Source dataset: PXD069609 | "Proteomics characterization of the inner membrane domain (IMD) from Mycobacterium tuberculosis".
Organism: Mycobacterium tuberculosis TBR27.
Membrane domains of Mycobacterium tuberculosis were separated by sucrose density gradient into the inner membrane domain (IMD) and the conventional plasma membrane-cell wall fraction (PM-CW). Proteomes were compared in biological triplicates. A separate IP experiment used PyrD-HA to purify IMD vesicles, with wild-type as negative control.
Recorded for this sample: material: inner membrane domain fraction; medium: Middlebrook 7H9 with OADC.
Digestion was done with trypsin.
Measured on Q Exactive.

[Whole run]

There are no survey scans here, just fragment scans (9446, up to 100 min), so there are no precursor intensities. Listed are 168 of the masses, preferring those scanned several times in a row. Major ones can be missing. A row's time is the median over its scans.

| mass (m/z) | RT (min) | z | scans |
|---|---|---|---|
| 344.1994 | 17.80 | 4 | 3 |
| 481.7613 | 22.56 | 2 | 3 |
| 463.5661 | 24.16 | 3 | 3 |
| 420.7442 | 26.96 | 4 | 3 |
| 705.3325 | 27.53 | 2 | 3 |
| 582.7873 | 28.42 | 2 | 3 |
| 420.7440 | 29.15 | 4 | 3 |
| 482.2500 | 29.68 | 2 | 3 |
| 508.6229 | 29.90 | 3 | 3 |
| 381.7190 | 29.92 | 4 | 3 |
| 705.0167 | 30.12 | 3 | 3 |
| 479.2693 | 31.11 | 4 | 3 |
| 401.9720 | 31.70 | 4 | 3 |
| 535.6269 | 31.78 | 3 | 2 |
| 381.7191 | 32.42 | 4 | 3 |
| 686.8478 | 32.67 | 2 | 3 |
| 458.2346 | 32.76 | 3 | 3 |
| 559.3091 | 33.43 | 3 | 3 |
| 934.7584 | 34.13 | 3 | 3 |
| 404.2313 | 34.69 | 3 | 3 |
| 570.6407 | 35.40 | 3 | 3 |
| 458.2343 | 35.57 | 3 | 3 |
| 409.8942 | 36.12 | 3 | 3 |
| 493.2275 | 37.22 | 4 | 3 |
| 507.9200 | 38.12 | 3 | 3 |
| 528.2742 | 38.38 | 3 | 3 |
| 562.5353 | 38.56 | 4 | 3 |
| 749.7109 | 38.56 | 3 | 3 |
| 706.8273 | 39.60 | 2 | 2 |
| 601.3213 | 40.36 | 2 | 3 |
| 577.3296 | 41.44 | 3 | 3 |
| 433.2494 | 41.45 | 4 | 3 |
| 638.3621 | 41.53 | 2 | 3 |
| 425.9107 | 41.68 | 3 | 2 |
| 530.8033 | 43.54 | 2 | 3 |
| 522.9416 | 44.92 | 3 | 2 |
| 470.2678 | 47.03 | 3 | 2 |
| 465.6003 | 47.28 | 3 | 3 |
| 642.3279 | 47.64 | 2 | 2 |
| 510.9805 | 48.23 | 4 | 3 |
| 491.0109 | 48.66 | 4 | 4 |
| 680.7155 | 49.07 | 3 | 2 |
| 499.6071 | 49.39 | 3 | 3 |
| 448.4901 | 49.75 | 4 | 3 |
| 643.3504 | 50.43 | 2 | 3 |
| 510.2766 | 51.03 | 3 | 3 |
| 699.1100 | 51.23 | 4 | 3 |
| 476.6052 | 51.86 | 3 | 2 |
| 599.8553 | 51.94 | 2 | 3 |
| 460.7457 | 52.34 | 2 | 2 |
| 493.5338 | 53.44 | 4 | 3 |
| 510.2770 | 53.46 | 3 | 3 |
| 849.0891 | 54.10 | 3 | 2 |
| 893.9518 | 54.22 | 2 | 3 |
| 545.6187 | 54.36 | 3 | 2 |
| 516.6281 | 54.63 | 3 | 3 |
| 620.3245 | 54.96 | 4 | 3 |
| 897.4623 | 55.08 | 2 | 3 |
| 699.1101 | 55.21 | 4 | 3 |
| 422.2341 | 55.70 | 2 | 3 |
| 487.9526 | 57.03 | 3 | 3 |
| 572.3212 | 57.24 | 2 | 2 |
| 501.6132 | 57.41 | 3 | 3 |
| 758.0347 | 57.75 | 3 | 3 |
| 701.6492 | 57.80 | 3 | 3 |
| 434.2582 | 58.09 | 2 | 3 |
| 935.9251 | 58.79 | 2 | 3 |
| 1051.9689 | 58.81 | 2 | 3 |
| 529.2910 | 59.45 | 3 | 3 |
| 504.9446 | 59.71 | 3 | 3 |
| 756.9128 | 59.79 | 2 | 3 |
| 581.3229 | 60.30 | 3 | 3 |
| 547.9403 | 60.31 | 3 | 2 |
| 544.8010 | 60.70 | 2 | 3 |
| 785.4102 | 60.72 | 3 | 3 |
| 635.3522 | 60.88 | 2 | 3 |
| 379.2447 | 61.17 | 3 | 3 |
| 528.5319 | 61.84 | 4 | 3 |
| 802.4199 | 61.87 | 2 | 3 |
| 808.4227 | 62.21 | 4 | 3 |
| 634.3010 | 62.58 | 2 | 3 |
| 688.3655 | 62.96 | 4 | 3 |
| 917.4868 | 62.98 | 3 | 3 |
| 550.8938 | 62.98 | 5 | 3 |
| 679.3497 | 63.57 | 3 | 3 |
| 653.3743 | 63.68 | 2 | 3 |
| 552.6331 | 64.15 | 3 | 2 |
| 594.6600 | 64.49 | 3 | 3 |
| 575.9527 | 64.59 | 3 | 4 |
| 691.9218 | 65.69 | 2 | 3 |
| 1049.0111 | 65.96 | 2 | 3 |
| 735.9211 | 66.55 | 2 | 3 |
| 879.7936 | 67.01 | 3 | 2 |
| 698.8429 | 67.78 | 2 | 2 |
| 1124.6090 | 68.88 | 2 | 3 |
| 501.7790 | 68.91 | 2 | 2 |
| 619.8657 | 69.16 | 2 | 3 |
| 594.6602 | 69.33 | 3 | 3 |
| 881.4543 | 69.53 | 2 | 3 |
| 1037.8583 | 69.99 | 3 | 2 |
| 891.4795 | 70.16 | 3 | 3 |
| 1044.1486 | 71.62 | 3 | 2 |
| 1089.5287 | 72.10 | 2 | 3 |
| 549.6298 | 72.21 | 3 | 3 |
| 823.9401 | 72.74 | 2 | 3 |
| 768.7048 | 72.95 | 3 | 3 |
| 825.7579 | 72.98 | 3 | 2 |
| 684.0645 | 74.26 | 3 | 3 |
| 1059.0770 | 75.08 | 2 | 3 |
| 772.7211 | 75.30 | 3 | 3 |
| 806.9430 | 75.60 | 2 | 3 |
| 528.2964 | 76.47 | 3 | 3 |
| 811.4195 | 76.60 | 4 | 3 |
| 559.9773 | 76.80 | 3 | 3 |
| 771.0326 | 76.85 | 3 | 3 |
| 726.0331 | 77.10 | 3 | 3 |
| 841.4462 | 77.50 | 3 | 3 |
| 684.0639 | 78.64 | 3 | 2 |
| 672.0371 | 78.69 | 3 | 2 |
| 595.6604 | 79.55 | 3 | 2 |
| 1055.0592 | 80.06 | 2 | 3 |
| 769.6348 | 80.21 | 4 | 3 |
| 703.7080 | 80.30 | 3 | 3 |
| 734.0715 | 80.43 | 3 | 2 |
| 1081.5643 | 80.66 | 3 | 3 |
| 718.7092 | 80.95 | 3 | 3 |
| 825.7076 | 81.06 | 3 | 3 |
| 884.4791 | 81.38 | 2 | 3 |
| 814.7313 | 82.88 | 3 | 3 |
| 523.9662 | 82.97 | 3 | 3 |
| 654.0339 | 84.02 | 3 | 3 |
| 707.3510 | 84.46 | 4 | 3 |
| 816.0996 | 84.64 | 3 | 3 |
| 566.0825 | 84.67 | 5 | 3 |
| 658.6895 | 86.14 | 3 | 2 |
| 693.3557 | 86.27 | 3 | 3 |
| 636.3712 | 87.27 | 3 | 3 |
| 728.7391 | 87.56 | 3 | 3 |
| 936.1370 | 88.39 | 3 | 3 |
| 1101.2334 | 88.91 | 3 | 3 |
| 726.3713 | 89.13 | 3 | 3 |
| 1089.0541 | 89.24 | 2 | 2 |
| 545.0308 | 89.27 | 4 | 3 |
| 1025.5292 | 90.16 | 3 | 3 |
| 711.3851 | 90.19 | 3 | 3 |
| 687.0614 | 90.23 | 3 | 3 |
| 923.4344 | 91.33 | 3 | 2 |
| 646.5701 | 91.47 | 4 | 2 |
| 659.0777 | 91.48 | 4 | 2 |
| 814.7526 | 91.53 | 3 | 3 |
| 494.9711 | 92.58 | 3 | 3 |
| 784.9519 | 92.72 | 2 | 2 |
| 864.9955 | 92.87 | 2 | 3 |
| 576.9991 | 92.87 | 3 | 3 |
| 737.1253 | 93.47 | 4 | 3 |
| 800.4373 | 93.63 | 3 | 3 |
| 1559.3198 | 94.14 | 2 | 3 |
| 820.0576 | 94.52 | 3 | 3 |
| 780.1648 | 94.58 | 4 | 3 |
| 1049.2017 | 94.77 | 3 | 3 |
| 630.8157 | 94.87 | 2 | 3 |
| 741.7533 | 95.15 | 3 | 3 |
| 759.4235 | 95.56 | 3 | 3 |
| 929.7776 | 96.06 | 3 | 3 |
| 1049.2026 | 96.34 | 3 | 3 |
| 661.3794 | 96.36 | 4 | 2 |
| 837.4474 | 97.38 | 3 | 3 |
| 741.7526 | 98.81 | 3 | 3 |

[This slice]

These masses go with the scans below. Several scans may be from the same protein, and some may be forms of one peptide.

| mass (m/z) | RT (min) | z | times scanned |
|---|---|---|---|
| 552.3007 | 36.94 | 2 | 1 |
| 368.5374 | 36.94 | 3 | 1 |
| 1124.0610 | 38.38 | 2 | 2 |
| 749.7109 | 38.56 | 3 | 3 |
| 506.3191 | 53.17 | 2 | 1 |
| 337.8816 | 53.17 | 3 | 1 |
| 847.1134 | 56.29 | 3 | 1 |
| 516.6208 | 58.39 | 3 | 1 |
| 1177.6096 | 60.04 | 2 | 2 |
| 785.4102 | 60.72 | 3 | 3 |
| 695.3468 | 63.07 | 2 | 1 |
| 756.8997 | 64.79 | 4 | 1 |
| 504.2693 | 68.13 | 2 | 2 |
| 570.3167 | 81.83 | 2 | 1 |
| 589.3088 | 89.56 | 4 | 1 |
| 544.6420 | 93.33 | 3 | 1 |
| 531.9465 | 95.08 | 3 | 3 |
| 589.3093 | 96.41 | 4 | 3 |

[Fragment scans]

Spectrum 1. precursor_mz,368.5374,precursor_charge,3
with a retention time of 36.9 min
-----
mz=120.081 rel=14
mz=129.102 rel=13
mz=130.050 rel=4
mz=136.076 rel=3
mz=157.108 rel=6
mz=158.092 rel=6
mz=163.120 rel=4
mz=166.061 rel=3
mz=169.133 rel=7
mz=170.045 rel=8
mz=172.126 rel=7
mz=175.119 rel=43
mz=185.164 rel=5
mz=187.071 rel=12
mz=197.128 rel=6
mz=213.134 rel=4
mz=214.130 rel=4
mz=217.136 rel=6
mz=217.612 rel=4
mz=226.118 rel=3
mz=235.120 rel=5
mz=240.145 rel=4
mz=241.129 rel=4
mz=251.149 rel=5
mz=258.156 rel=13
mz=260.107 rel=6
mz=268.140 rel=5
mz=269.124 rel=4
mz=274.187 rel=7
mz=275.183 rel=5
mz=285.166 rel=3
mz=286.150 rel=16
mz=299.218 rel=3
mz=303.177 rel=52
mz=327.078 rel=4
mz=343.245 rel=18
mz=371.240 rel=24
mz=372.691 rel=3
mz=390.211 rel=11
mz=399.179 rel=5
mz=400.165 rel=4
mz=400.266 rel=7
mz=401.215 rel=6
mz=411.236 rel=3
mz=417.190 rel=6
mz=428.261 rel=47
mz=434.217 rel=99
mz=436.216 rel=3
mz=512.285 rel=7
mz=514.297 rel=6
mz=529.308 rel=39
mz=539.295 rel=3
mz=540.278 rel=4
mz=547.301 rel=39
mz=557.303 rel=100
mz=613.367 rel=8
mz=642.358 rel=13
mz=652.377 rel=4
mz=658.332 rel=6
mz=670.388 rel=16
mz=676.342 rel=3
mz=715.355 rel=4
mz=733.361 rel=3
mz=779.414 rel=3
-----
Ion assignments: 157.108 is y_1-H2O, 158.092 is y_1-NH3, 175.119 is y_1, 187.071 is int. GE, 217.612 is y_3^2+, 240.145 is b_2-H2O, 241.129 is b_2-NH3, 258.156 is b_2, 260.107 is int. MQ, 285.166 is y_2-H2O, 286.150 is y_2-NH3, 303.177 is y_2, 343.245 is a_3, 371.240 is b_3, 400.266 is a_4, 401.215 is b_7^2+, 411.236 is b_4-NH3, 417.190 is y_3-NH3, 428.261 is b_4, 434.217 is y_3, 529.308 is a_5, 539.295 is b_5-H2O, 540.278 is b_5-NH3, 547.301 is y_4, 557.303 is b_5, 652.377 is b_6-H2O, 658.332 is y_5-H2O, 670.388 is b_6, 676.342 is y_5, 715.355 is y_6-H2O, 733.361 is y_6
Plausible peptides: {"RTIGELMQR": 0.99}
Source protein: Large ribosomal subunit protein uL13 (rplM, P9WHE1)

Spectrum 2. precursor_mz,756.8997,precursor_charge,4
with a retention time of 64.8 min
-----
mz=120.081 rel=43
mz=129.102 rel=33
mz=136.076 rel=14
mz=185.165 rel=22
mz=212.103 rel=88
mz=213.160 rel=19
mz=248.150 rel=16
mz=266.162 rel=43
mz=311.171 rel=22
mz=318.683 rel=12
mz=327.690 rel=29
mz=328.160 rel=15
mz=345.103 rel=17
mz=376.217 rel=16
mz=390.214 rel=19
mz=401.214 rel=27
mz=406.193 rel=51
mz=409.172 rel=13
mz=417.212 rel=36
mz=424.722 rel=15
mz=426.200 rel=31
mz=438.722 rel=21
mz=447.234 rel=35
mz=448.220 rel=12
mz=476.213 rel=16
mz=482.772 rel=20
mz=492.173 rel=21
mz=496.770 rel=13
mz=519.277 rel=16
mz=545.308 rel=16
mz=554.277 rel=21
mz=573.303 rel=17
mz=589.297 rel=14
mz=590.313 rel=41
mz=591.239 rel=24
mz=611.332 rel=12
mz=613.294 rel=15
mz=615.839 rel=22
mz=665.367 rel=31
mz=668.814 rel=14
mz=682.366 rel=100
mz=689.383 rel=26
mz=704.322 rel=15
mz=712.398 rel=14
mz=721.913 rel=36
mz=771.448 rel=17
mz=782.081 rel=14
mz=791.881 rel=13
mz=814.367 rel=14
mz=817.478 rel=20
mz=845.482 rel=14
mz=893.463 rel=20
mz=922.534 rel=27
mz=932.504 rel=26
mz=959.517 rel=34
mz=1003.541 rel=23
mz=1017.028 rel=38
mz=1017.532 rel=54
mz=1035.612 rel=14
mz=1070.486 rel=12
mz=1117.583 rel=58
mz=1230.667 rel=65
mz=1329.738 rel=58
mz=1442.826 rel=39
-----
Ion assignments: 120.081 is imm F, 129.102 is y_1-H2O, 185.165 is int. VI-CO, 212.103 is int. PN, 213.160 is int. VI, 248.150 is b_2-H2O, 266.162 is b_2, 311.171 is int. PNV, 345.103 is int. DGGD, 390.214 is b_7^2+, 406.193 is y_4, 417.212 is int. PTFA, 426.200 is int. PNVD, 438.722 is b_8-NH3^2+, 447.234 is b_8^2+, 496.770 is b_9^2+, 519.277 is y_5, 554.277 is b_10^2+, 590.313 is y_6, 611.332 is b_5, 615.839 is y_12^2+, 665.367 is y_13^2+, 668.814 is b_13^2+, 682.366 is b_6, 689.383 is y_7, 721.913 is y_14^2+, 771.448 is y_15^2+, 791.881 is b_15^2+, 817.478 is y_8, 893.463 is b_8, 932.504 is y_9, 959.517 is y_19^2+, 1003.541 is y_10, 1017.028 is y_20^2+, 1017.532 is y_20^2+ isotope, 1117.583 is y_11, 1230.667 is y_12, 1329.738 is y_13, 1442.826 is y_14
Plausible peptides: {"HKPTFAPNVDGGDFVIVINADKVAISGDK": 0.99}
Source protein: Large ribosomal subunit protein uL13 (rplM, P9WHE1)

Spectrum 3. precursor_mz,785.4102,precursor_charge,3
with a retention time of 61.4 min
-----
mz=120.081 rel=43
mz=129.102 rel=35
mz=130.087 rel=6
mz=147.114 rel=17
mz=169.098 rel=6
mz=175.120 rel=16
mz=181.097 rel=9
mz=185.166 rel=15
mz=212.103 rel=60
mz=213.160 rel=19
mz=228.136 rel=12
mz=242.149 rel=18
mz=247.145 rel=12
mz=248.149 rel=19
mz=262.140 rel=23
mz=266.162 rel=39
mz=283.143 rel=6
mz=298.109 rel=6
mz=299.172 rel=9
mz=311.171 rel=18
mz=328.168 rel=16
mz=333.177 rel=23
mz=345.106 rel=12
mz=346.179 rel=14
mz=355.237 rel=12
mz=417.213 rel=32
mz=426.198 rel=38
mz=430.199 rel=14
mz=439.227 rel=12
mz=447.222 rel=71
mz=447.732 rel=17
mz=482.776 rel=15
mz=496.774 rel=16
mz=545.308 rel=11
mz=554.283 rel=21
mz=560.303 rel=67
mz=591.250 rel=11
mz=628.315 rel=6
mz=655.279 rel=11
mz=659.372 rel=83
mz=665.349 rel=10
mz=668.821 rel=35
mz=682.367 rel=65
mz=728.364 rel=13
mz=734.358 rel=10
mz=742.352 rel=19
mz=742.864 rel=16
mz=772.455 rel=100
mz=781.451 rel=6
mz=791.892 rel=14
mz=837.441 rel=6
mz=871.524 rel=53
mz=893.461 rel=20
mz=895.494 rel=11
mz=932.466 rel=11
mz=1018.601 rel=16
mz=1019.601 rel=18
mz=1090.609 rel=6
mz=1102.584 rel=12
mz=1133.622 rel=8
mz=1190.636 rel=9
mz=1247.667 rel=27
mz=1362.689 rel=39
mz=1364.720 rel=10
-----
Compared with scan 2, the neutral mass is about 670.36 Da lighter. Shared peaks include scan 2's b_2, b_6, b_8, b_9^2+, b_10^2+, b_13^2+ and b_15^2+. Moved by the same mass: that scan's y_8 to 147.114 (y_1 here), y_9 to 262.140 (y_2 here), y_10 to 333.177 (y_3 here), y_11 to 447.222 (y_4 here), y_12 to 560.303 (y_5 here).
Ion assignments: 120.081 is imm F, 129.102 is y_1-H2O, 130.087 is y_1-NH3, 147.114 is y_1, 169.098 is int. AP, 185.166 is int. VI-CO, 212.103 is int. PN, 213.160 is int. VI, 228.136 is int. IN, 247.145 is int. FV, 248.149 is b_2-H2O, 262.140 is y_2, 266.162 is b_2, 283.143 is int. APN, 299.172 is int. INA, 311.171 is int. PNV, 328.168 is int. PTF-H2O, 333.177 is y_3, 345.106 is int. DGGD, 346.179 is int. PTF, 417.213 is int. PTFA, 426.198 is int. PNVD, 430.199 is y_4-NH3, 447.222 is y_4, 496.774 is b_9^2+, 554.283 is b_10^2+, 560.303 is y_5, 628.315 is int. PTFAPN, 659.372 is y_6, 665.349 is b_6-NH3, 668.821 is b_13^2+, 682.367 is b_6, 742.352 is b_14^2+, 742.864 is b_14^2+ isotope, 772.455 is y_7, 791.892 is b_15^2+, 871.524 is y_8, 893.461 is b_8, 1018.601 is y_9, 1019.601 is y_9 isotope, 1133.622 is y_10, 1190.636 is y_11, 1247.667 is y_12, 1362.689 is y_13
Plausible peptides: {"HKPTFAPNVDGGDFVIVINADK": 0.99}
Source protein: Large ribosomal subunit protein uL13 (rplM, P9WHE1)

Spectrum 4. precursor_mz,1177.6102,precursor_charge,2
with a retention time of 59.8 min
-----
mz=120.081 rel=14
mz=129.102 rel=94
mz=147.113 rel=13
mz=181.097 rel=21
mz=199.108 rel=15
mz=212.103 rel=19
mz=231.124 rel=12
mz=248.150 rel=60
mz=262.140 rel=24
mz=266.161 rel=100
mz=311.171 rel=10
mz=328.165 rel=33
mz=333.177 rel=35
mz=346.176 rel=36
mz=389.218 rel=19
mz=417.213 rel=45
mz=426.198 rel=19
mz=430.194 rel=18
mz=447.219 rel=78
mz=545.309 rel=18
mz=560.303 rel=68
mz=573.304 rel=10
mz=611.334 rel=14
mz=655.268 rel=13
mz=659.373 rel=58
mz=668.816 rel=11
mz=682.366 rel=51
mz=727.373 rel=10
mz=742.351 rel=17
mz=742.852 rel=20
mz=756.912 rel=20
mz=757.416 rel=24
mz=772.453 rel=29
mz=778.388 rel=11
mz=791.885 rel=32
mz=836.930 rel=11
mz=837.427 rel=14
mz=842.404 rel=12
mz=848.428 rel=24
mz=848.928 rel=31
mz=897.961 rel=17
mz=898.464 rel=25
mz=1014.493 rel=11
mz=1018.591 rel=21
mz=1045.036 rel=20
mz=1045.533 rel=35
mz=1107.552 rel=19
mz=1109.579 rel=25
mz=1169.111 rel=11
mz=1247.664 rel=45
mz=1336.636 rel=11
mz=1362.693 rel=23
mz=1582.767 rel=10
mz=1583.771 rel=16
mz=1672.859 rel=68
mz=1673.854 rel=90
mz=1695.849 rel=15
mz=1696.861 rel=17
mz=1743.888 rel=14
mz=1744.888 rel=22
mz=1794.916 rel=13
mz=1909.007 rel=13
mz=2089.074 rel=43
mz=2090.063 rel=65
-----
Same neutral mass as scan 3, at another charge, but 2 min earlier. Recurring here: scan 3's y_3, y_4, y_5, y_6, y_7, y_9, y_12 and y_13.
Ion assignments: 120.081 is imm F, 129.102 is y_1-H2O, 147.113 is y_1, 181.097 is int. PT-H2O, 199.108 is int. PT, 212.103 is int. PN, 248.150 is b_2-H2O, 262.140 is y_2, 266.161 is b_2, 311.171 is int. PNV, 328.165 is int. PTF-H2O, 333.177 is y_3, 346.176 is int. PTF, 417.213 is int. PTFA, 426.198 is int. PNVD, 430.194 is y_4-NH3, 447.219 is y_4, 560.303 is y_5, 611.334 is b_5, 659.373 is y_6, 668.816 is b_13^2+, 682.366 is b_6, 742.351 is b_14^2+, 742.852 is b_14^2+ isotope, 772.453 is y_7, 791.885 is b_15^2+, 836.930 is y_16^2+, 837.427 is y_16^2+ isotope, 848.428 is b_16^2+, 848.928 is b_16^2+ isotope, 897.961 is b_17^2+, 898.464 is b_17^2+ isotope, 1018.591 is y_9, 1045.036 is y_20^2+, 1045.533 is y_20^2+ isotope, 1107.552 is b_10, 1247.664 is y_12, 1336.636 is b_13, 1362.693 is y_13, 1582.767 is b_15, 1583.771 is b_15 isotope, 1672.859 is y_16, 1673.854 is y_16 isotope, 1695.849 is b_16, 1696.861 is b_16 isotope, 1743.888 is y_17, 1744.888 is y_17 isotope, 1794.916 is b_17, 2089.074 is y_20, 2090.063 is y_20 isotope
Plausible peptides: {"HKPTFAPNVDGGDFVIVINADK": 0.99}
Source protein: Large ribosomal subunit protein uL13 (rplM, P9WHE1)

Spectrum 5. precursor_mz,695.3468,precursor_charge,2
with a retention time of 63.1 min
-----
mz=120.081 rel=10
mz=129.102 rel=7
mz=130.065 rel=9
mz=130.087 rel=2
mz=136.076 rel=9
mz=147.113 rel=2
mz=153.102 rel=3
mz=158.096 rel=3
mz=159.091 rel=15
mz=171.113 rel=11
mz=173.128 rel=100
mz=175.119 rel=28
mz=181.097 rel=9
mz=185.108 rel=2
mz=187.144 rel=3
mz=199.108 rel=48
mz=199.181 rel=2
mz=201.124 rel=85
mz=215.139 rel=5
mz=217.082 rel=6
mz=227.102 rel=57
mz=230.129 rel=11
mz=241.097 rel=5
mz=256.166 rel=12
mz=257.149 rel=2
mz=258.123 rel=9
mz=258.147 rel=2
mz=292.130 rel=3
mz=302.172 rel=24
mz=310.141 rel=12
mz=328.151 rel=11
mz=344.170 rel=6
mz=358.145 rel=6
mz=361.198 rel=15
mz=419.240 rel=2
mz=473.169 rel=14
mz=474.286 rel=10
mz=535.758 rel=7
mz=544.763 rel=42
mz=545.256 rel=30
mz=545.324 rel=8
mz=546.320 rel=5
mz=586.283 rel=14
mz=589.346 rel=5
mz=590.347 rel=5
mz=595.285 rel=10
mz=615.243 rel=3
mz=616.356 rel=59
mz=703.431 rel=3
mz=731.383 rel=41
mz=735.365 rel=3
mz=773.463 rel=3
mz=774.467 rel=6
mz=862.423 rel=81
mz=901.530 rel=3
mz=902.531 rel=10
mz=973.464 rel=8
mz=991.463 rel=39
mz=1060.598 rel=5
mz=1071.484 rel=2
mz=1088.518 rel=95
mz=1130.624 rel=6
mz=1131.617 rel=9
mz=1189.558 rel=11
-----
Ion assignments: 159.091 is imm W, 171.113 is int. TP-CO, 173.128 is a_2, 175.119 is y_1, 181.097 is int. TP-H2O, 187.144 is int. LT-CO, 199.108 is int. TP, 201.124 is b_2, 215.139 is int. LT, 227.102 is int. PE, 256.166 is int. AAL, 302.172 is b_3, 310.141 is int. TPE-H2O, 328.151 is int. TPE, 344.170 is y_2-NH3, 358.145 is int. PEM, 361.198 is y_2, 473.169 is int. PEMD, 474.286 is y_3, 535.758 is y_9-H2O^2+, 544.763 is y_9^2+, 545.256 is y_9^2+ isotope, 545.324 is y_4, 546.320 is y_4 isotope, 586.283 is y_10-H2O^2+, 595.285 is y_10^2+, 615.243 is int. PEMDAA, 616.356 is y_5, 731.383 is y_6, 862.423 is y_7, 973.464 is y_8-H2O, 991.463 is y_8, 1071.484 is y_9-NH3, 1088.518 is y_9, 1189.558 is y_10
Plausible peptides: {"SLTPEMDAALWR": 0.99}
Source protein: TIGR03085 family protein (DSJ38_20560, A0AB73YQE5)

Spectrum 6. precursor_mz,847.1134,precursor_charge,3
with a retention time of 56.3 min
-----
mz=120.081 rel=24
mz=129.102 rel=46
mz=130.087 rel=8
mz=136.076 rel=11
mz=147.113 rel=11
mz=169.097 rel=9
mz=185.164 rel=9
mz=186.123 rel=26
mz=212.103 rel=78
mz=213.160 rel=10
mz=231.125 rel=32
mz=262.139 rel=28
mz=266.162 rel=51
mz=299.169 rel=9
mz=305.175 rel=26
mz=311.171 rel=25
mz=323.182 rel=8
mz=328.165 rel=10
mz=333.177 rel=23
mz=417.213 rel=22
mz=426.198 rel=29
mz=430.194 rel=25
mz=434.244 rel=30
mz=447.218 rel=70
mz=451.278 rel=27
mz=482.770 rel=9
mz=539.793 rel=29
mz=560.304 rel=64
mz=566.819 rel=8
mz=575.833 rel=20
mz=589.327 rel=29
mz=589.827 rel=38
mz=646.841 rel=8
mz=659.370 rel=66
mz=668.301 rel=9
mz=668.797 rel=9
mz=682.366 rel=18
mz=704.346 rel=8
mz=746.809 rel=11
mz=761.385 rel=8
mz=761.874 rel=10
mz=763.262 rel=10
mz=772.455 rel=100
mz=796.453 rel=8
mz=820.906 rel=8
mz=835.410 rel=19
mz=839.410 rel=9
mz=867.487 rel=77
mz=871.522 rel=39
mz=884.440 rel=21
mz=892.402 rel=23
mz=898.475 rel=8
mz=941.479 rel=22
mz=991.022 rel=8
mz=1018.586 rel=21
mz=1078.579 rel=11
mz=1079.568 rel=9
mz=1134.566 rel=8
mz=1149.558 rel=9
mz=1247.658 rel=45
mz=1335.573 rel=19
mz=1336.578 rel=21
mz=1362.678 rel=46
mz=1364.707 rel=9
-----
Against scan 3, this peptide measures about 185.11 Da heavier. The peaks in common include that scan's y_4, y_5, y_6, y_7, y_8, y_9, y_12 and y_13. Moved by the same mass, divided by the ion's charge: scan 3's b_2 to 451.278 (b_4 here), b_6 to 867.487 (b_8 here), b_8 to 1078.579 (b_10 here), b_9^2+ to 589.327 (b_11^2+ here), b_10^2+ to 646.841 (b_12^2+ here).
Ion assignments: 120.081 is imm F, 129.102 is y_1-H2O, 130.087 is y_1-NH3, 147.113 is y_1, 169.097 is b_2-NH3, 185.164 is int. VI-CO, 186.123 is b_2, 212.103 is int. PN, 213.160 is int. VI, 262.139 is y_2, 266.162 is int. KH, 299.169 is int. INA, 305.175 is b_3-H2O, 311.171 is int. PNV, 323.182 is b_3, 333.177 is y_3, 417.213 is int. PTFA, 426.198 is int. PNVD, 430.194 is y_4-NH3, 434.244 is b_8^2+, 447.218 is y_4, 451.278 is b_4, 482.770 is b_9^2+, 539.793 is b_10^2+, 560.304 is y_5, 589.327 is b_11^2+, 589.827 is b_11^2+ isotope, 646.841 is b_12^2+, 659.370 is y_6, 772.455 is y_7, 796.453 is b_7, 867.487 is b_8, 871.522 is y_8, 884.440 is b_17^2+, 1018.586 is y_9, 1078.579 is b_10, 1079.568 is b_10 isotope, 1247.658 is y_12, 1362.678 is y_13
Plausible peptides: {"GKHKPTFAPNVDGGDFVIVINADK": 0.99}
Source protein: Large ribosomal subunit protein uL13 (rplM, P9WHE1)

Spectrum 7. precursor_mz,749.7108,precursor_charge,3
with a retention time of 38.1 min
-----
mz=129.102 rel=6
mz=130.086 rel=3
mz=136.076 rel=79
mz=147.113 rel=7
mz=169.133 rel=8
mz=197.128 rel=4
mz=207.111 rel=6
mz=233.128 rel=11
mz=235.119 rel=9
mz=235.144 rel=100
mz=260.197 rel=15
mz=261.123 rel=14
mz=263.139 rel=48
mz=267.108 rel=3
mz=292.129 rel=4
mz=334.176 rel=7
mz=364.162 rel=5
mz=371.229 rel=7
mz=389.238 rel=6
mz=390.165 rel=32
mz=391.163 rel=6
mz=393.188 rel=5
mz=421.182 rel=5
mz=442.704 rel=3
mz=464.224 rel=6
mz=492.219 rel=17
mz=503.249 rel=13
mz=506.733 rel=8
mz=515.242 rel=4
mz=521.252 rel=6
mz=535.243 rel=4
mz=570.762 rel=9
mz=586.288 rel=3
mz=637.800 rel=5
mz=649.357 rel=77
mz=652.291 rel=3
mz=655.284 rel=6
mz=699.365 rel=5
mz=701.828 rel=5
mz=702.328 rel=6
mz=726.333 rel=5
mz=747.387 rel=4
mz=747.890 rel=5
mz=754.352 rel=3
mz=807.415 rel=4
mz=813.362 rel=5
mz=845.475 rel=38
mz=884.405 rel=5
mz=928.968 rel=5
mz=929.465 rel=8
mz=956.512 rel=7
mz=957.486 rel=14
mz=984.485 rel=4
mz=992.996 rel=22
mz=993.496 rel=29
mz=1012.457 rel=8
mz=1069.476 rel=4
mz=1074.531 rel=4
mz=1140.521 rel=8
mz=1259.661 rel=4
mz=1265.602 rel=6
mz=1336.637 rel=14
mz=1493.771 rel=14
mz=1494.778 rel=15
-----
Ion assignments: 129.102 is y_1-H2O, 130.086 is y_1-NH3, 136.076 is imm Y, 147.113 is y_1, 169.133 is int. PV-CO, 197.128 is int. PV, 233.128 is int. PY-CO, 235.119 is int. HP, 235.144 is a_2, 260.197 is y_2, 261.123 is int. PY, 263.139 is b_2, 267.108 is int. EH, 292.129 is int. YAG, 334.176 is b_3, 364.162 is int. PEH, 371.229 is y_3-H2O, 389.238 is y_3, 390.165 is int. PYE, 391.163 is int. PYE isotope, 393.188 is int. PHSA, 421.182 is int. GPEH, 503.249 is int. PYEL, 521.252 is int. PHSAQ, 586.288 is int. PVPYE, 637.800 is b_12^2+, 649.357 is y_5, 699.365 is int. PVPYEL, 701.828 is b_13^2+, 702.328 is b_13^2+ isotope, 747.387 is y_13^2+, 747.890 is y_13^2+ isotope, 754.352 is b_7, 845.475 is y_7, 928.968 is y_16^2+, 929.465 is y_16^2+ isotope, 956.512 is y_8-NH3, 957.486 is y_17^2+, 984.485 is y_18-NH3^2+, 992.996 is y_18^2+, 993.496 is y_18^2+ isotope, 1074.531 is y_19^2+, 1259.661 is y_11, 1493.771 is y_13, 1494.778 is y_13 isotope
Plausible peptides: {"VYAGPEHPHSAQQPVPYELK": 0.99}
Source protein: Large ribosomal subunit protein uL13 (rplM, P9WHE1)

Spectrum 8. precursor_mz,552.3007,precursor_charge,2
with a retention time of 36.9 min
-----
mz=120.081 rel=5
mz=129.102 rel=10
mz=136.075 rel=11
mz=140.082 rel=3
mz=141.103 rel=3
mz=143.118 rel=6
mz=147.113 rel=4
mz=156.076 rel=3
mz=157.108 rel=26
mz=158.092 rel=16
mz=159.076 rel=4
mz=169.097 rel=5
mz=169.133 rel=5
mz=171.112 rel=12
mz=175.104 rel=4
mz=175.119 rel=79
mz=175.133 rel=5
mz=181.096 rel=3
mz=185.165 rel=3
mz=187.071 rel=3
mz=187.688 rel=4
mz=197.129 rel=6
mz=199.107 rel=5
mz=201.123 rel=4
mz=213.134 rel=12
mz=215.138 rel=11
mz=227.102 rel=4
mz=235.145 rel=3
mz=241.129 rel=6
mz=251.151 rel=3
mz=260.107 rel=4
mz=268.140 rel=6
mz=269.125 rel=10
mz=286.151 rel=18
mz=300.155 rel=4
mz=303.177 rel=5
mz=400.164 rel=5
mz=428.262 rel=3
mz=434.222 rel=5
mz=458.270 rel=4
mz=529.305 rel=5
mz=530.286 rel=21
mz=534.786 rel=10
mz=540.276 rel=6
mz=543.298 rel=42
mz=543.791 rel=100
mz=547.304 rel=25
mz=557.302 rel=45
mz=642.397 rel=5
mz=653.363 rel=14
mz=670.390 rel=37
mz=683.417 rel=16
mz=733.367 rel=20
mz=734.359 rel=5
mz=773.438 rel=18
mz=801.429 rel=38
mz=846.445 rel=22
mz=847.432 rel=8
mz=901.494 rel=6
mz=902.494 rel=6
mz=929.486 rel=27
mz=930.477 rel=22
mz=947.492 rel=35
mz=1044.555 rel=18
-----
The same neutral mass as scan 1, in a different charge state and at about the same time. Shared peaks include scan 1's b_4, b_5, b_6, y_1, y_2, y_3, y_4 and y_6.
Ion assignments: 143.118 is int. IG-CO, 157.108 is y_1-H2O, 158.092 is y_1-NH3, 159.076 is int. GE-CO, 171.112 is int. IG, 175.119 is y_1, 187.071 is int. GE, 197.129 is int. TI-H2O, 215.138 is int. TI, 241.129 is b_2-NH3, 260.107 is int. MQ, 286.151 is y_2-NH3, 300.155 is int. IGE, 303.177 is y_2, 428.262 is b_4, 434.222 is y_3, 529.305 is a_5, 540.276 is b_5-NH3, 543.298 is precursor-H2O^2+, 543.791 is precursor-NH3^2+, 547.304 is y_4, 557.302 is b_5, 642.397 is a_6, 653.363 is b_6-NH3, 670.390 is b_6, 733.367 is y_6, 734.359 is y_6 isotope, 773.438 is a_7, 801.429 is b_7, 846.445 is y_7, 901.494 is a_8, 902.494 is a_8 isotope, 929.486 is b_8, 930.477 is y_8-NH3, 947.492 is y_8
Plausible peptides: {"RTIGELMQR": 0.99}
Source protein: Large ribosomal subunit protein uL13 (rplM, P9WHE1)

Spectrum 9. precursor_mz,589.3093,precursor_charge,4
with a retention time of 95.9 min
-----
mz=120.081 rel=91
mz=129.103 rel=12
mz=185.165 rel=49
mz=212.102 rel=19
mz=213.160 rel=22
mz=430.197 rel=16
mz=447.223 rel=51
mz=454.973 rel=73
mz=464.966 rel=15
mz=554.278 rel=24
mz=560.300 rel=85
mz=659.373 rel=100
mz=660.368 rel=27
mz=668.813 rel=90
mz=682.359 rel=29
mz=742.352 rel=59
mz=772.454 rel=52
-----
The same neutral mass as scan 3, in a different charge state, but 34 min later. Shared peaks include scan 3's b_6, b_10^2+, b_13^2+, b_14^2+, y_4, y_5, y_6 and y_7.
Ion assignments: 120.081 is imm F, 129.103 is y_1-H2O, 185.165 is int. VI-CO, 212.102 is int. PN, 213.160 is int. VI, 430.197 is y_4-NH3, 447.223 is y_4, 554.278 is b_10^2+, 560.300 is y_5, 659.373 is y_6, 660.368 is y_6 isotope, 668.813 is b_13^2+, 682.359 is b_6, 742.352 is b_14^2+, 772.454 is y_7
Plausible peptides: {"HKPTFAPNVDGGDFVIVINADK": 0.90}
Source protein: Large ribosomal subunit protein uL13 (rplM, P9WHE1)

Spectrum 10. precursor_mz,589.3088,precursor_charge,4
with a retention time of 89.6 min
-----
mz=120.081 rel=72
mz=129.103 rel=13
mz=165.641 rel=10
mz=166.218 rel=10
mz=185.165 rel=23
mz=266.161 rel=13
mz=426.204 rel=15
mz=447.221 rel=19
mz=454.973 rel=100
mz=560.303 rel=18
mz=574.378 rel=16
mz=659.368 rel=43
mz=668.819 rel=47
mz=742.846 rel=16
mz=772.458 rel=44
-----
Same neutral mass as scan 4, in a different charge state, but 30 min later. The peaks in common include that scan's b_2, b_13^2+, y_4, y_5, y_6 and y_7.
Ion assignments: 120.081 is imm F, 129.103 is y_1-H2O, 266.161 is b_2, 426.204 is int. PNVD, 447.221 is y_4, 560.303 is y_5, 659.368 is y_6, 668.819 is b_13^2+, 772.458 is y_7
Plausible peptides: {"HKPTFAPNVDGGDFVIVINADK": 0.90}
Source protein: Large ribosomal subunit protein uL13 (rplM, P9WHE1)

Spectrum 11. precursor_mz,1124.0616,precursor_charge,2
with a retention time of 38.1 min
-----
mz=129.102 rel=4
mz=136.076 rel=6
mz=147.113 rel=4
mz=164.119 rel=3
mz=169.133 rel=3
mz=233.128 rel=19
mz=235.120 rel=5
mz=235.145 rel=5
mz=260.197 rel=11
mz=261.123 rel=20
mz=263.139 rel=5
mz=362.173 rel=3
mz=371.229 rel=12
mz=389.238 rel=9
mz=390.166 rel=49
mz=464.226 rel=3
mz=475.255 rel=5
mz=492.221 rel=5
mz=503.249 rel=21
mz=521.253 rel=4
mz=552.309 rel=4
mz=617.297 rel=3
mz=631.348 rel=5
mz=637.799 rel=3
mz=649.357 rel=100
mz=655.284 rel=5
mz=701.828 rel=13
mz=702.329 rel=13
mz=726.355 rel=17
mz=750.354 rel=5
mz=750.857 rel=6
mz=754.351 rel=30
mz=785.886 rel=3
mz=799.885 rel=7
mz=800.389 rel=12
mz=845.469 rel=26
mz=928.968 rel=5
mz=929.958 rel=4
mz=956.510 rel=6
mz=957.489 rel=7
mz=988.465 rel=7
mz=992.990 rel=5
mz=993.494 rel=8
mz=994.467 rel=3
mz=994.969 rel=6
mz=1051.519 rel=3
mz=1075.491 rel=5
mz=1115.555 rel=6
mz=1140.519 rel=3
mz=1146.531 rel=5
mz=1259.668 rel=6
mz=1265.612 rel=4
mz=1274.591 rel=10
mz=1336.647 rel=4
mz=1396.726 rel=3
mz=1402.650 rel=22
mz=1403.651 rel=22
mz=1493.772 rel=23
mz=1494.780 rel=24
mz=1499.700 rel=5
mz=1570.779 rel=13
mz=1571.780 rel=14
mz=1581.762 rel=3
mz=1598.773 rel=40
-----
Same neutral mass as scan 7, at another charge and at about the same time. Shared peaks include that scan's y_2, y_3, y_5, y_7, y_11, y_13, y_16^2+ and y_18^2+.
Ion assignments: 129.102 is y_1-H2O, 136.076 is imm Y, 147.113 is y_1, 233.128 is int. PY-CO, 235.120 is int. HP, 235.145 is a_2, 260.197 is y_2, 261.123 is int. PY, 263.139 is b_2, 371.229 is y_3-H2O, 389.238 is y_3, 390.166 is int. PYE, 503.249 is int. PYEL, 521.253 is int. PHSAQ, 617.297 is b_6, 631.348 is y_5-H2O, 637.799 is b_12^2+, 649.357 is y_5, 701.828 is b_13^2+, 702.329 is b_13^2+ isotope, 726.355 is a_7, 750.354 is b_14^2+, 750.857 is b_14^2+ isotope, 754.351 is b_7, 799.885 is b_15^2+, 800.389 is b_15^2+ isotope, 845.469 is y_7, 928.968 is y_16^2+, 956.510 is y_8-NH3, 988.465 is b_9, 992.990 is y_18^2+, 993.494 is y_18^2+ isotope, 994.467 is b_18^2+, 994.969 is b_18^2+ isotope, 1075.491 is b_10, 1115.555 is precursor-NH3^2+, 1146.531 is b_11, 1259.668 is y_11, 1274.591 is b_12, 1396.726 is y_12, 1402.650 is b_13, 1403.651 is b_13 isotope, 1493.772 is y_13, 1494.780 is y_13 isotope, 1499.700 is b_14, 1570.779 is a_15, 1571.780 is a_15 isotope, 1598.773 is b_15
Plausible peptides: {"VYAGPEHPHSAQQPVPYELK": 0.99}
Source protein: Large ribosomal subunit protein uL13 (rplM, P9WHE1)

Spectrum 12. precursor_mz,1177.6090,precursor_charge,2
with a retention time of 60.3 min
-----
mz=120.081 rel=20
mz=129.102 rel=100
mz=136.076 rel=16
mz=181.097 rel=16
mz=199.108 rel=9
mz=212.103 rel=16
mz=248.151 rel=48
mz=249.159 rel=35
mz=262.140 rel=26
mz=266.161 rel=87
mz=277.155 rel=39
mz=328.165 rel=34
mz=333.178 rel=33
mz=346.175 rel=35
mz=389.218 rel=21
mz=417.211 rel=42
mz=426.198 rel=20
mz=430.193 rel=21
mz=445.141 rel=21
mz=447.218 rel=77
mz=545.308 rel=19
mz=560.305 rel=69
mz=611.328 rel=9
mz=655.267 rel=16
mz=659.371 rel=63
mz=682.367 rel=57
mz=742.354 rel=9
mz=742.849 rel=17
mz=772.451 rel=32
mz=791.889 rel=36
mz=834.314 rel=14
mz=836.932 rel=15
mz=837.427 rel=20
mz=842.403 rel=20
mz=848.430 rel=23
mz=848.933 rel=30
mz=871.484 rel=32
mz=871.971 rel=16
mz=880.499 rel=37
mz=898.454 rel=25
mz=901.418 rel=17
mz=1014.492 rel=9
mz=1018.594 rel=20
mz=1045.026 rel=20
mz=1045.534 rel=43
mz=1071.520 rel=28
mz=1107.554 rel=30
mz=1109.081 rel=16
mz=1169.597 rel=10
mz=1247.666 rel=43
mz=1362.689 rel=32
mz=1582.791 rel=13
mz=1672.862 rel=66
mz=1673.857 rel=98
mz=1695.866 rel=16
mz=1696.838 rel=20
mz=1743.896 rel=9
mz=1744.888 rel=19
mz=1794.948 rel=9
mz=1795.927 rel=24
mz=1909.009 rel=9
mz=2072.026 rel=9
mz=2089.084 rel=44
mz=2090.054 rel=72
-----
The same precursor as scan 4. Recurring here: scan 4's y_9, y_12, y_13, y_16, y_16^2+, y_17, y_20 and y_20^2+.
Ion assignments: 120.081 is imm F, 129.102 is y_1-H2O, 181.097 is int. PT-H2O, 199.108 is int. PT, 212.103 is int. PN, 248.151 is b_2-H2O, 262.140 is y_2, 266.161 is b_2, 328.165 is int. PTF-H2O, 333.178 is y_3, 346.175 is int. PTF, 417.211 is int. PTFA, 426.198 is int. PNVD, 430.193 is y_4-NH3, 447.218 is y_4, 560.305 is y_5, 611.328 is b_5, 659.371 is y_6, 682.367 is b_6, 742.354 is b_14^2+, 772.451 is y_7, 791.889 is b_15^2+, 836.932 is y_16^2+, 837.427 is y_16^2+ isotope, 848.430 is b_16^2+, 848.933 is b_16^2+ isotope, 1018.594 is y_9, 1045.026 is y_20^2+, 1045.534 is y_20^2+ isotope, 1107.554 is b_10, 1109.081 is y_21^2+, 1247.666 is y_12, 1362.689 is y_13, 1672.862 is y_16, 1673.857 is y_16 isotope, 1695.866 is b_16, 1743.896 is y_17, 2072.026 is y_20-NH3, 2089.084 is y_20, 2090.054 is y_20 isotope
Plausible peptides: {"HKPTFAPNVDGGDFVIVINADK": 0.99}
Source protein: Large ribosomal subunit protein uL13 (rplM, P9WHE1)

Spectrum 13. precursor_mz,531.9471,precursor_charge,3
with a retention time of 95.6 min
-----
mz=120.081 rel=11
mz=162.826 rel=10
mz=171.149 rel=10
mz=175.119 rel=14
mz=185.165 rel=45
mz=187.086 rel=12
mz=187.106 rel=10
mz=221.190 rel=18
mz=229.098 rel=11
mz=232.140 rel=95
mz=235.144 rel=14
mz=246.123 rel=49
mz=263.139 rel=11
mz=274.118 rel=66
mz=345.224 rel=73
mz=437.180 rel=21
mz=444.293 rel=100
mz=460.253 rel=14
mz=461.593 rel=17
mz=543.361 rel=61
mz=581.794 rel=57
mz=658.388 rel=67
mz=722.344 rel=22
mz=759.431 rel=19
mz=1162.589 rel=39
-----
Ion assignments: 175.119 is y_1, 232.140 is y_2, 235.144 is int. YV-CO, 246.123 is a_2, 263.139 is int. YV, 274.118 is b_2, 345.224 is y_3, 437.180 is b_3, 444.293 is y_4, 543.361 is y_5, 658.388 is y_6, 759.431 is y_7
Plausible peptides: {"SWYVIDATDVVLGR": 0.99}
Source protein: Large ribosomal subunit protein uL13 (rplM, P9WHE1)

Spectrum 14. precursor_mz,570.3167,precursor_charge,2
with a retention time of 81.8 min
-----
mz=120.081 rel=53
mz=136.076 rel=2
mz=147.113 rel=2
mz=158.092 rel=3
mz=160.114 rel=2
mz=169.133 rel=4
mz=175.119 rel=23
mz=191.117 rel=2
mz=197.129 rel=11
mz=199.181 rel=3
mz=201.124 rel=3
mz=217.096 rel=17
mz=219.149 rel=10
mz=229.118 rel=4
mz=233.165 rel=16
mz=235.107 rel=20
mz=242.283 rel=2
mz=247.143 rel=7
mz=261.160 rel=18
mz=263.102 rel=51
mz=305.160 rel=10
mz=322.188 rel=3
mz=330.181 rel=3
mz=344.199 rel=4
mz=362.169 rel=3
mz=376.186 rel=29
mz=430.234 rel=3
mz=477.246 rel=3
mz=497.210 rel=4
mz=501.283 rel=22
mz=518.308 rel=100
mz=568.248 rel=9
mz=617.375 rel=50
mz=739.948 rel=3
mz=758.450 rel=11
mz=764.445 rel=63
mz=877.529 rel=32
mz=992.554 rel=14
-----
Ion assignments: 120.081 is imm F, 158.092 is y_1-NH3, 169.133 is int. VP-CO, 175.119 is y_1, 197.129 is int. VP, 201.124 is int. DL-CO, 219.149 is int. FV-CO, 229.118 is int. DL, 233.165 is int. LF-CO, 235.107 is a_2, 247.143 is int. FV, 261.160 is int. LF, 263.102 is b_2, 305.160 is y_2-NH3, 322.188 is y_2, 344.199 is int. FVP, 376.186 is b_3, 501.283 is y_4-NH3, 518.308 is y_4, 617.375 is y_5, 764.445 is y_6, 877.529 is y_7, 992.554 is y_8
Plausible peptides: {"FDLFVPVFR": 0.99}
Source protein: CRISPR system endoribonuclease Csm6 (csm6, P71635)

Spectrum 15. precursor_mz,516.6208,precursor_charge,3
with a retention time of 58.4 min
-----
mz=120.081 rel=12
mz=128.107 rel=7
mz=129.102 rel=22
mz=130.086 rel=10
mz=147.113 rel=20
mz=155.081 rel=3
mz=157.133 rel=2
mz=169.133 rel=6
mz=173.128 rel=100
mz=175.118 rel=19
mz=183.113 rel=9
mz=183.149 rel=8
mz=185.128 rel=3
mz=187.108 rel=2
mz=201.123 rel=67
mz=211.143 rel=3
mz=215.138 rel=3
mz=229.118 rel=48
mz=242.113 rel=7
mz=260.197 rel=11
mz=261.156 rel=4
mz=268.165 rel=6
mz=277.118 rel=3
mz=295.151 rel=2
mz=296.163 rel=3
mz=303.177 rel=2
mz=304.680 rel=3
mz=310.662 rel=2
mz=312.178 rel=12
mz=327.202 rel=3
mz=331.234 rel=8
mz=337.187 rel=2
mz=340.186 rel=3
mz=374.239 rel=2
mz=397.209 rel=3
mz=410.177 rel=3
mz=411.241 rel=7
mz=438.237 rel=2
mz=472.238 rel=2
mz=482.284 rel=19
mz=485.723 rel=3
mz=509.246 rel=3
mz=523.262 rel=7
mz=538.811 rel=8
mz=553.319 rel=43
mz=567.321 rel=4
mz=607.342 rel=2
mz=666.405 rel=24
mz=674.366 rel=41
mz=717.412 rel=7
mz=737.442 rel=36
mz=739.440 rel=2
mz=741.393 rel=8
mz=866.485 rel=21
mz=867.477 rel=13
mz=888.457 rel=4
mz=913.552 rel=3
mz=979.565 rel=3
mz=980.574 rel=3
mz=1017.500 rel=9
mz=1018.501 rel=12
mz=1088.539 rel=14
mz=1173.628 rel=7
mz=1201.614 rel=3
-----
Ion assignments: 155.081 is int. GP, 157.133 is int. AI-CO, 175.118 is y_1, 183.149 is int. PL-CO, 185.128 is int. AI, 187.108 is int. VS, 201.123 is a_2, 211.143 is int. PL, 229.118 is b_2, 242.113 is int. SGP, 268.165 is int. GPL, 295.151 is y_2-NH3, 312.178 is y_2, 327.202 is int. AIAA, 340.186 is int. PLE, 397.209 is b_4-H2O, 411.241 is y_3, 472.238 is b_5, 482.284 is y_4, 538.811 is y_10^2+, 553.319 is y_5, 567.321 is y_11^2+, 666.405 is y_6, 737.442 is y_7, 866.485 is y_8, 867.477 is y_8 isotope, 979.565 is y_9, 980.574 is y_9 isotope
Plausible peptides: {"VEVSGPLEAIAAVHR": 0.99}
Source protein: TIGR03085 family protein (DSJ38_20560, A0AB73YQE5)

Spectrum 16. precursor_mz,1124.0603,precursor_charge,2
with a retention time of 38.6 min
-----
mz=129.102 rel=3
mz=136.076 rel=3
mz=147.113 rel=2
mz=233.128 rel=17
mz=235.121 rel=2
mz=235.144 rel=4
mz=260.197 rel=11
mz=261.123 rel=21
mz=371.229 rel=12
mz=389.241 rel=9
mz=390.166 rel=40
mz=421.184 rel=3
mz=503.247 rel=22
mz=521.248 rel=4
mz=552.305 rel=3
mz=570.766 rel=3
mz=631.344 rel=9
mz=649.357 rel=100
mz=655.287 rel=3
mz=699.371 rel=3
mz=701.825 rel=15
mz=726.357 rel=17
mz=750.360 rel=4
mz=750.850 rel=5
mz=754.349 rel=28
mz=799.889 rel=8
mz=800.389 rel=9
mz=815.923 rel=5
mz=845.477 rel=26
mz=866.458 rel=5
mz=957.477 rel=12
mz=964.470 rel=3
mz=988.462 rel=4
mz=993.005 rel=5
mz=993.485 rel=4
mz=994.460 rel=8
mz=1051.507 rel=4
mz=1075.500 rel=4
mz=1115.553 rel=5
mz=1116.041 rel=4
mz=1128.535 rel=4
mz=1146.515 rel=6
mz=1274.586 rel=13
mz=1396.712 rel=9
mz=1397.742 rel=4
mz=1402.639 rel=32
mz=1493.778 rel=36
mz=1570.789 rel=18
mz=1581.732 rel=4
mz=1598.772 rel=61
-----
Same precursor as scan 11. The peaks in common include that scan's y_1, y_2, y_3, y_5, y_7, y_12, y_13 and y_18^2+.
Ion assignments: 129.102 is y_1-H2O, 136.076 is imm Y, 147.113 is y_1, 233.128 is int. PY-CO, 235.121 is int. HP, 235.144 is a_2, 260.197 is y_2, 261.123 is int. PY, 371.229 is y_3-H2O, 389.241 is y_3, 390.166 is int. PYE, 421.184 is int. GPEH, 503.247 is int. PYEL, 521.248 is int. PHSAQ, 552.305 is y_4, 631.344 is y_5-H2O, 649.357 is y_5, 699.371 is int. PVPYEL, 701.825 is b_13^2+, 726.357 is a_7, 750.360 is b_14^2+, 750.850 is b_14^2+ isotope, 754.349 is b_7, 799.889 is b_15^2+, 800.389 is b_15^2+ isotope, 815.923 is y_14^2+, 845.477 is y_7, 957.477 is y_17^2+, 988.462 is b_9, 993.005 is y_18^2+, 994.460 is b_18^2+, 1075.500 is b_10, 1115.553 is precursor-NH3^2+, 1116.041 is precursor-NH3^2+ isotope, 1128.535 is b_11-H2O, 1146.515 is b_11, 1274.586 is b_12, 1396.712 is y_12, 1402.639 is b_13, 1493.778 is y_13, 1570.789 is a_15, 1581.732 is b_15-NH3, 1598.772 is b_15
Plausible peptides: {"VYAGPEHPHSAQQPVPYELK": 0.99}
Source protein: Large ribosomal subunit protein uL13 (rplM, P9WHE1)

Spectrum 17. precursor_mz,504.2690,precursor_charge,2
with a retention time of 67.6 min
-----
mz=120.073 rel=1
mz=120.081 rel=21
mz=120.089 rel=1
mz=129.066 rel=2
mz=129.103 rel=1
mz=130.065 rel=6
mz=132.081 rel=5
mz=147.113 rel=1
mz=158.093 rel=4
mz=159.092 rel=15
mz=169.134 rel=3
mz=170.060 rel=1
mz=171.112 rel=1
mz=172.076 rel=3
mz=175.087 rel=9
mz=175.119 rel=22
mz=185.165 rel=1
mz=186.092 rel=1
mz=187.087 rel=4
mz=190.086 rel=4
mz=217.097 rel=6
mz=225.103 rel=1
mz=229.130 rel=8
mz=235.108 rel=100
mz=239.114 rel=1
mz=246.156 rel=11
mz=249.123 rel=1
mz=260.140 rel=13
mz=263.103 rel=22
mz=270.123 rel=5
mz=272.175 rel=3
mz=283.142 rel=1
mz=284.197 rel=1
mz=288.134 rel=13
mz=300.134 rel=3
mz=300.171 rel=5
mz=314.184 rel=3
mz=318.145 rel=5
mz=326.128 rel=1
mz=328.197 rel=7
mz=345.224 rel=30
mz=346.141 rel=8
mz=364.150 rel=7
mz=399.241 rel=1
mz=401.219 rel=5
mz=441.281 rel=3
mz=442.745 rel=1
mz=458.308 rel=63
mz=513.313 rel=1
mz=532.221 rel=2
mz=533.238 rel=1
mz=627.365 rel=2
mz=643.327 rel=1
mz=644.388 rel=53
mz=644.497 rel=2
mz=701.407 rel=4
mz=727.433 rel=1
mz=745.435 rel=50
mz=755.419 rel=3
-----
Ion assignments: 120.081 is imm F, 158.093 is y_1-NH3, 159.092 is imm W, 171.112 is int. VA, 175.119 is y_1, 229.130 is y_2-NH3, 235.108 is a_2, 246.156 is y_2, 249.123 is int. FT, 260.140 is int. TW-CO, 263.103 is b_2, 270.123 is int. TW-H2O, 272.175 is int. WL-CO, 284.197 is int. LVA, 288.134 is int. TW, 300.171 is int. WL, 314.184 is y_5-NH3^2+, 328.197 is y_3-NH3, 345.224 is y_3, 346.141 is b_3-H2O, 364.150 is b_3, 399.241 is int. WLV, 401.219 is int. TWL, 441.281 is y_4-NH3, 458.308 is y_4, 532.221 is b_4-H2O, 627.365 is y_5-NH3, 644.388 is y_5, 745.435 is y_6
Plausible peptides: {"DFTWLVAR": 0.99}
Source protein: TIGR03085 family protein (DSJ38_20560, A0AB73YQE5)

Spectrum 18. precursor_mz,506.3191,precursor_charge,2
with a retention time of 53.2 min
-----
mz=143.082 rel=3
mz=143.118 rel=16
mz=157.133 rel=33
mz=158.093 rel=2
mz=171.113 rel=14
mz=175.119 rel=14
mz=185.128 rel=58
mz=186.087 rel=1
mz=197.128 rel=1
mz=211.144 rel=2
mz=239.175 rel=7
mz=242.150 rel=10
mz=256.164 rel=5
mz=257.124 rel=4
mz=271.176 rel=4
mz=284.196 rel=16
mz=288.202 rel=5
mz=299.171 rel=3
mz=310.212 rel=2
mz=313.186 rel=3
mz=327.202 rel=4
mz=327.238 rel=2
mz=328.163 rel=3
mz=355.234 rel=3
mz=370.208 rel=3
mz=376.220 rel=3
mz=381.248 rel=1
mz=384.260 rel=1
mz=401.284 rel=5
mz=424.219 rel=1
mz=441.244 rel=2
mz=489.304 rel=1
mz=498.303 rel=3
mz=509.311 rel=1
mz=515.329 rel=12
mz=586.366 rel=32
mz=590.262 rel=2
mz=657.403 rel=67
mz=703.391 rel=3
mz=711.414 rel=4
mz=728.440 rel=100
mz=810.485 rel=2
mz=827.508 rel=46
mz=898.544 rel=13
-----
Ion assignments: 143.082 is int. AA, 143.118 is int. AV-CO, 157.133 is a_2, 158.093 is y_1-NH3, 171.113 is int. AV, 175.119 is y_1, 185.128 is b_2, 186.087 is int. AN, 242.150 is int. AVA, 257.124 is int. AAN, 271.176 is y_2-NH3, 284.196 is b_3, 288.202 is y_2, 299.171 is int. ANL, 313.186 is int. AVAA, 327.238 is a_4, 328.163 is int. AAAN, 355.234 is b_4, 370.208 is int. AANL, 384.260 is y_3-NH3, 401.284 is y_3, 498.303 is y_4-NH3, 515.329 is y_4, 586.366 is y_5, 657.403 is y_6, 711.414 is y_7-NH3, 728.440 is y_7, 810.485 is y_8-NH3, 827.508 is y_8, 898.544 is y_9
Plausible peptides: {"LAVAAANLLR": 0.99}
Source protein: Large ribosomal subunit protein uL13 (rplM, P9WHE1)
Probable second peptide in the scan: M[Oxidation]NKAELIDVLTQK [z=3] - 376.220 is y_3, 489.304 is y_4, 590.262 is b_5, 703.391 is y_6

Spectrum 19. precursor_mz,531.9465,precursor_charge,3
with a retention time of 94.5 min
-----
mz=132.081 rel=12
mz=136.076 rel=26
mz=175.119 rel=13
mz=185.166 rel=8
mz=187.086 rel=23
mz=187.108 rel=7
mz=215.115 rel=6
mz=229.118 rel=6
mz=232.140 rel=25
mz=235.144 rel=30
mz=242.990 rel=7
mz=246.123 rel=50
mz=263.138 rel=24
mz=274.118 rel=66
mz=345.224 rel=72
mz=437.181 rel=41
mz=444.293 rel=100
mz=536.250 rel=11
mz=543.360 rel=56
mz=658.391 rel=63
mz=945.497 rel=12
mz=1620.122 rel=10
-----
Same precursor as scan 13. The peaks in common include that scan's b_2, b_3, y_1, y_2, y_3, y_4, y_5 and y_6.
Ion assignments: 136.076 is imm Y, 175.119 is y_1, 215.115 is y_2-NH3, 229.118 is int. ID, 232.140 is y_2, 235.144 is int. YV-CO, 246.123 is a_2, 263.138 is int. YV, 274.118 is b_2, 345.224 is y_3, 437.181 is b_3, 444.293 is y_4, 536.250 is b_4, 543.360 is y_5, 658.391 is y_6, 945.497 is y_9
Plausible peptides: {"SWYVIDATDVVLGR": 0.99}
Source protein: Large ribosomal subunit protein uL13 (rplM, P9WHE1)

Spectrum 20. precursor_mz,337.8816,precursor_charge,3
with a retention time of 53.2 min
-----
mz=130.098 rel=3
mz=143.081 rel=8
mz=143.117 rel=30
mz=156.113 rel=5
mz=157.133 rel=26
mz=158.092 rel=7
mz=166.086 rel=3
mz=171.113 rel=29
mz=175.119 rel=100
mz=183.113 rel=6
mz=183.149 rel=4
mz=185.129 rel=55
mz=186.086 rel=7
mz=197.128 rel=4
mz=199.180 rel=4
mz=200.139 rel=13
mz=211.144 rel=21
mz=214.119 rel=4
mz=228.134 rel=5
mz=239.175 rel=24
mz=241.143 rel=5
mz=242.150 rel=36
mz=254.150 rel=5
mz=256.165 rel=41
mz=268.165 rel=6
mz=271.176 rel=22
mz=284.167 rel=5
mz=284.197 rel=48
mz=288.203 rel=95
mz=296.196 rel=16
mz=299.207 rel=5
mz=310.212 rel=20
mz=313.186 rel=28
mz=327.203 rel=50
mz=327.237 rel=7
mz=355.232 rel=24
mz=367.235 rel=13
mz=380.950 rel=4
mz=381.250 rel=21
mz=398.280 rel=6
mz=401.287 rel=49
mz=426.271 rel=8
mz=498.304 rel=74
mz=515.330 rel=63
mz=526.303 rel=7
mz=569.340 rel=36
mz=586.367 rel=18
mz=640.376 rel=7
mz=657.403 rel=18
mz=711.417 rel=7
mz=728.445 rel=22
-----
The same neutral mass as scan 18, at another charge and at about the same time. Shared peaks include that scan's b_4, y_1, y_2, y_3, y_4, y_5, y_6 and y_7.
Ion assignments: 143.081 is int. AA, 143.117 is int. AV-CO, 157.133 is a_2, 158.092 is y_1-NH3, 171.113 is int. AV, 175.119 is y_1, 185.129 is b_2, 186.086 is int. AN, 200.139 is int. NL-CO, 214.119 is int. AAA, 228.134 is int. NL, 242.150 is int. AVA, 271.176 is y_2-NH3, 284.197 is b_3, 288.203 is y_2, 313.186 is int. AVAA, 327.237 is a_4, 355.232 is b_4, 398.280 is a_5, 401.287 is y_3, 426.271 is b_5, 498.304 is y_4-NH3, 515.330 is y_4, 569.340 is y_5-NH3, 586.367 is y_5, 640.376 is y_6-NH3, 657.403 is y_6, 711.417 is y_7-NH3, 728.445 is y_7
Plausible peptides: {"LAVAAANLLR": 0.99}
Source protein: Large ribosomal subunit protein uL13 (rplM, P9WHE1)

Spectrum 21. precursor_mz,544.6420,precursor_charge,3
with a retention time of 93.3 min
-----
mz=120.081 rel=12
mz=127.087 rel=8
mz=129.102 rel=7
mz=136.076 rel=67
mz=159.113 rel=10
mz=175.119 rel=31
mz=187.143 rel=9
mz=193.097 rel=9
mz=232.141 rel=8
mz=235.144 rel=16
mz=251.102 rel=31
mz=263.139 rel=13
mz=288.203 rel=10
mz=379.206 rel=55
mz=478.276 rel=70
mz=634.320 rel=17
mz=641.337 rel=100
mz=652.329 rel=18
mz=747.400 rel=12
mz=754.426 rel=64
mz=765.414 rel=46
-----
Ion assignments: 120.081 is imm F, 136.076 is imm Y, 175.119 is y_1, 187.143 is a_2, 232.141 is y_2, 235.144 is int. YV-CO, 263.139 is int. YV, 379.206 is y_3, 478.276 is y_4, 634.320 is b_7-H2O, 641.337 is y_5, 652.329 is b_7, 747.400 is b_8-H2O, 754.426 is y_6, 765.414 is b_8
Plausible peptides: {"LTGPPGELLLYVFGR": 0.99}
Source protein: TIGR03085 family protein (DSJ38_20560, A0AB73YQE5)

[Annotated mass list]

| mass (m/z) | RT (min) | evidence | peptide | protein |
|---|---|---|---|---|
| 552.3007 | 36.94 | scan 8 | RTIGELMQR | rplM |
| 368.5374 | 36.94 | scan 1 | RTIGELMQR | rplM |
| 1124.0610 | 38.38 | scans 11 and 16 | VYAGPEHPHSAQQPVPYELK | rplM |
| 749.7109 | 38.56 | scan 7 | VYAGPEHPHSAQQPVPYELK | rplM |
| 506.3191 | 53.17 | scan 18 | LAVAAANLLR | rplM |
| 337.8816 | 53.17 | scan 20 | LAVAAANLLR | rplM |
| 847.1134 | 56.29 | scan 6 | GKHKPTFAPNVDGGDFVIVINADK | rplM |
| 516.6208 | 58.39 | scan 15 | VEVSGPLEAIAAVHR | TIGR03085 family protein (A0AB73YQE5) |
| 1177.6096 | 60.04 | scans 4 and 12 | HKPTFAPNVDGGDFVIVINADK | rplM |
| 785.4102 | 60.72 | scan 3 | HKPTFAPNVDGGDFVIVINADK | rplM |
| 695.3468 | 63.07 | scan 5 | SLTPEMDAALWR | TIGR03085 family protein (A0AB73YQE5) |
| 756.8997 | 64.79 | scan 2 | HKPTFAPNVDGGDFVIVINADKVAISGDK | rplM |
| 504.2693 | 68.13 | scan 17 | DFTWLVAR | TIGR03085 family protein (A0AB73YQE5) |
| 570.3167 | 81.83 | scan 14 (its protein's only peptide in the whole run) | FDLFVPVFR | csm6 (rests on one peptide) |
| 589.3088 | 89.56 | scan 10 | HKPTFAPNVDGGDFVIVINADK | rplM |
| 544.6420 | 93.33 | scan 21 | LTGPPGELLLYVFGR | TIGR03085 family protein (A0AB73YQE5) |
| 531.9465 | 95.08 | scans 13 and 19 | SWYVIDATDVVLGR | rplM |
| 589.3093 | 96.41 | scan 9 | HKPTFAPNVDGGDFVIVINADK | rplM |

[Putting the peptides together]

- Scans 1, 2, 3, 4, 6, 7, 8, 9, 10, 11, 12, 13, 16, 18, 19 and 20: 7 peptides of Large ribosomal subunit protein uL13 (rplM, P9WHE1). These scans cover residues 14-68, 87-95 and 124-143 of its 147 residues.
- Scans 5, 15, 17 and 21: 4 peptides of TIGR03085 family protein (DSJ38_20560, A0AB73YQE5). These scans cover residues 76-83, 124-135, 175-189 and 195-209 of its 214 residues.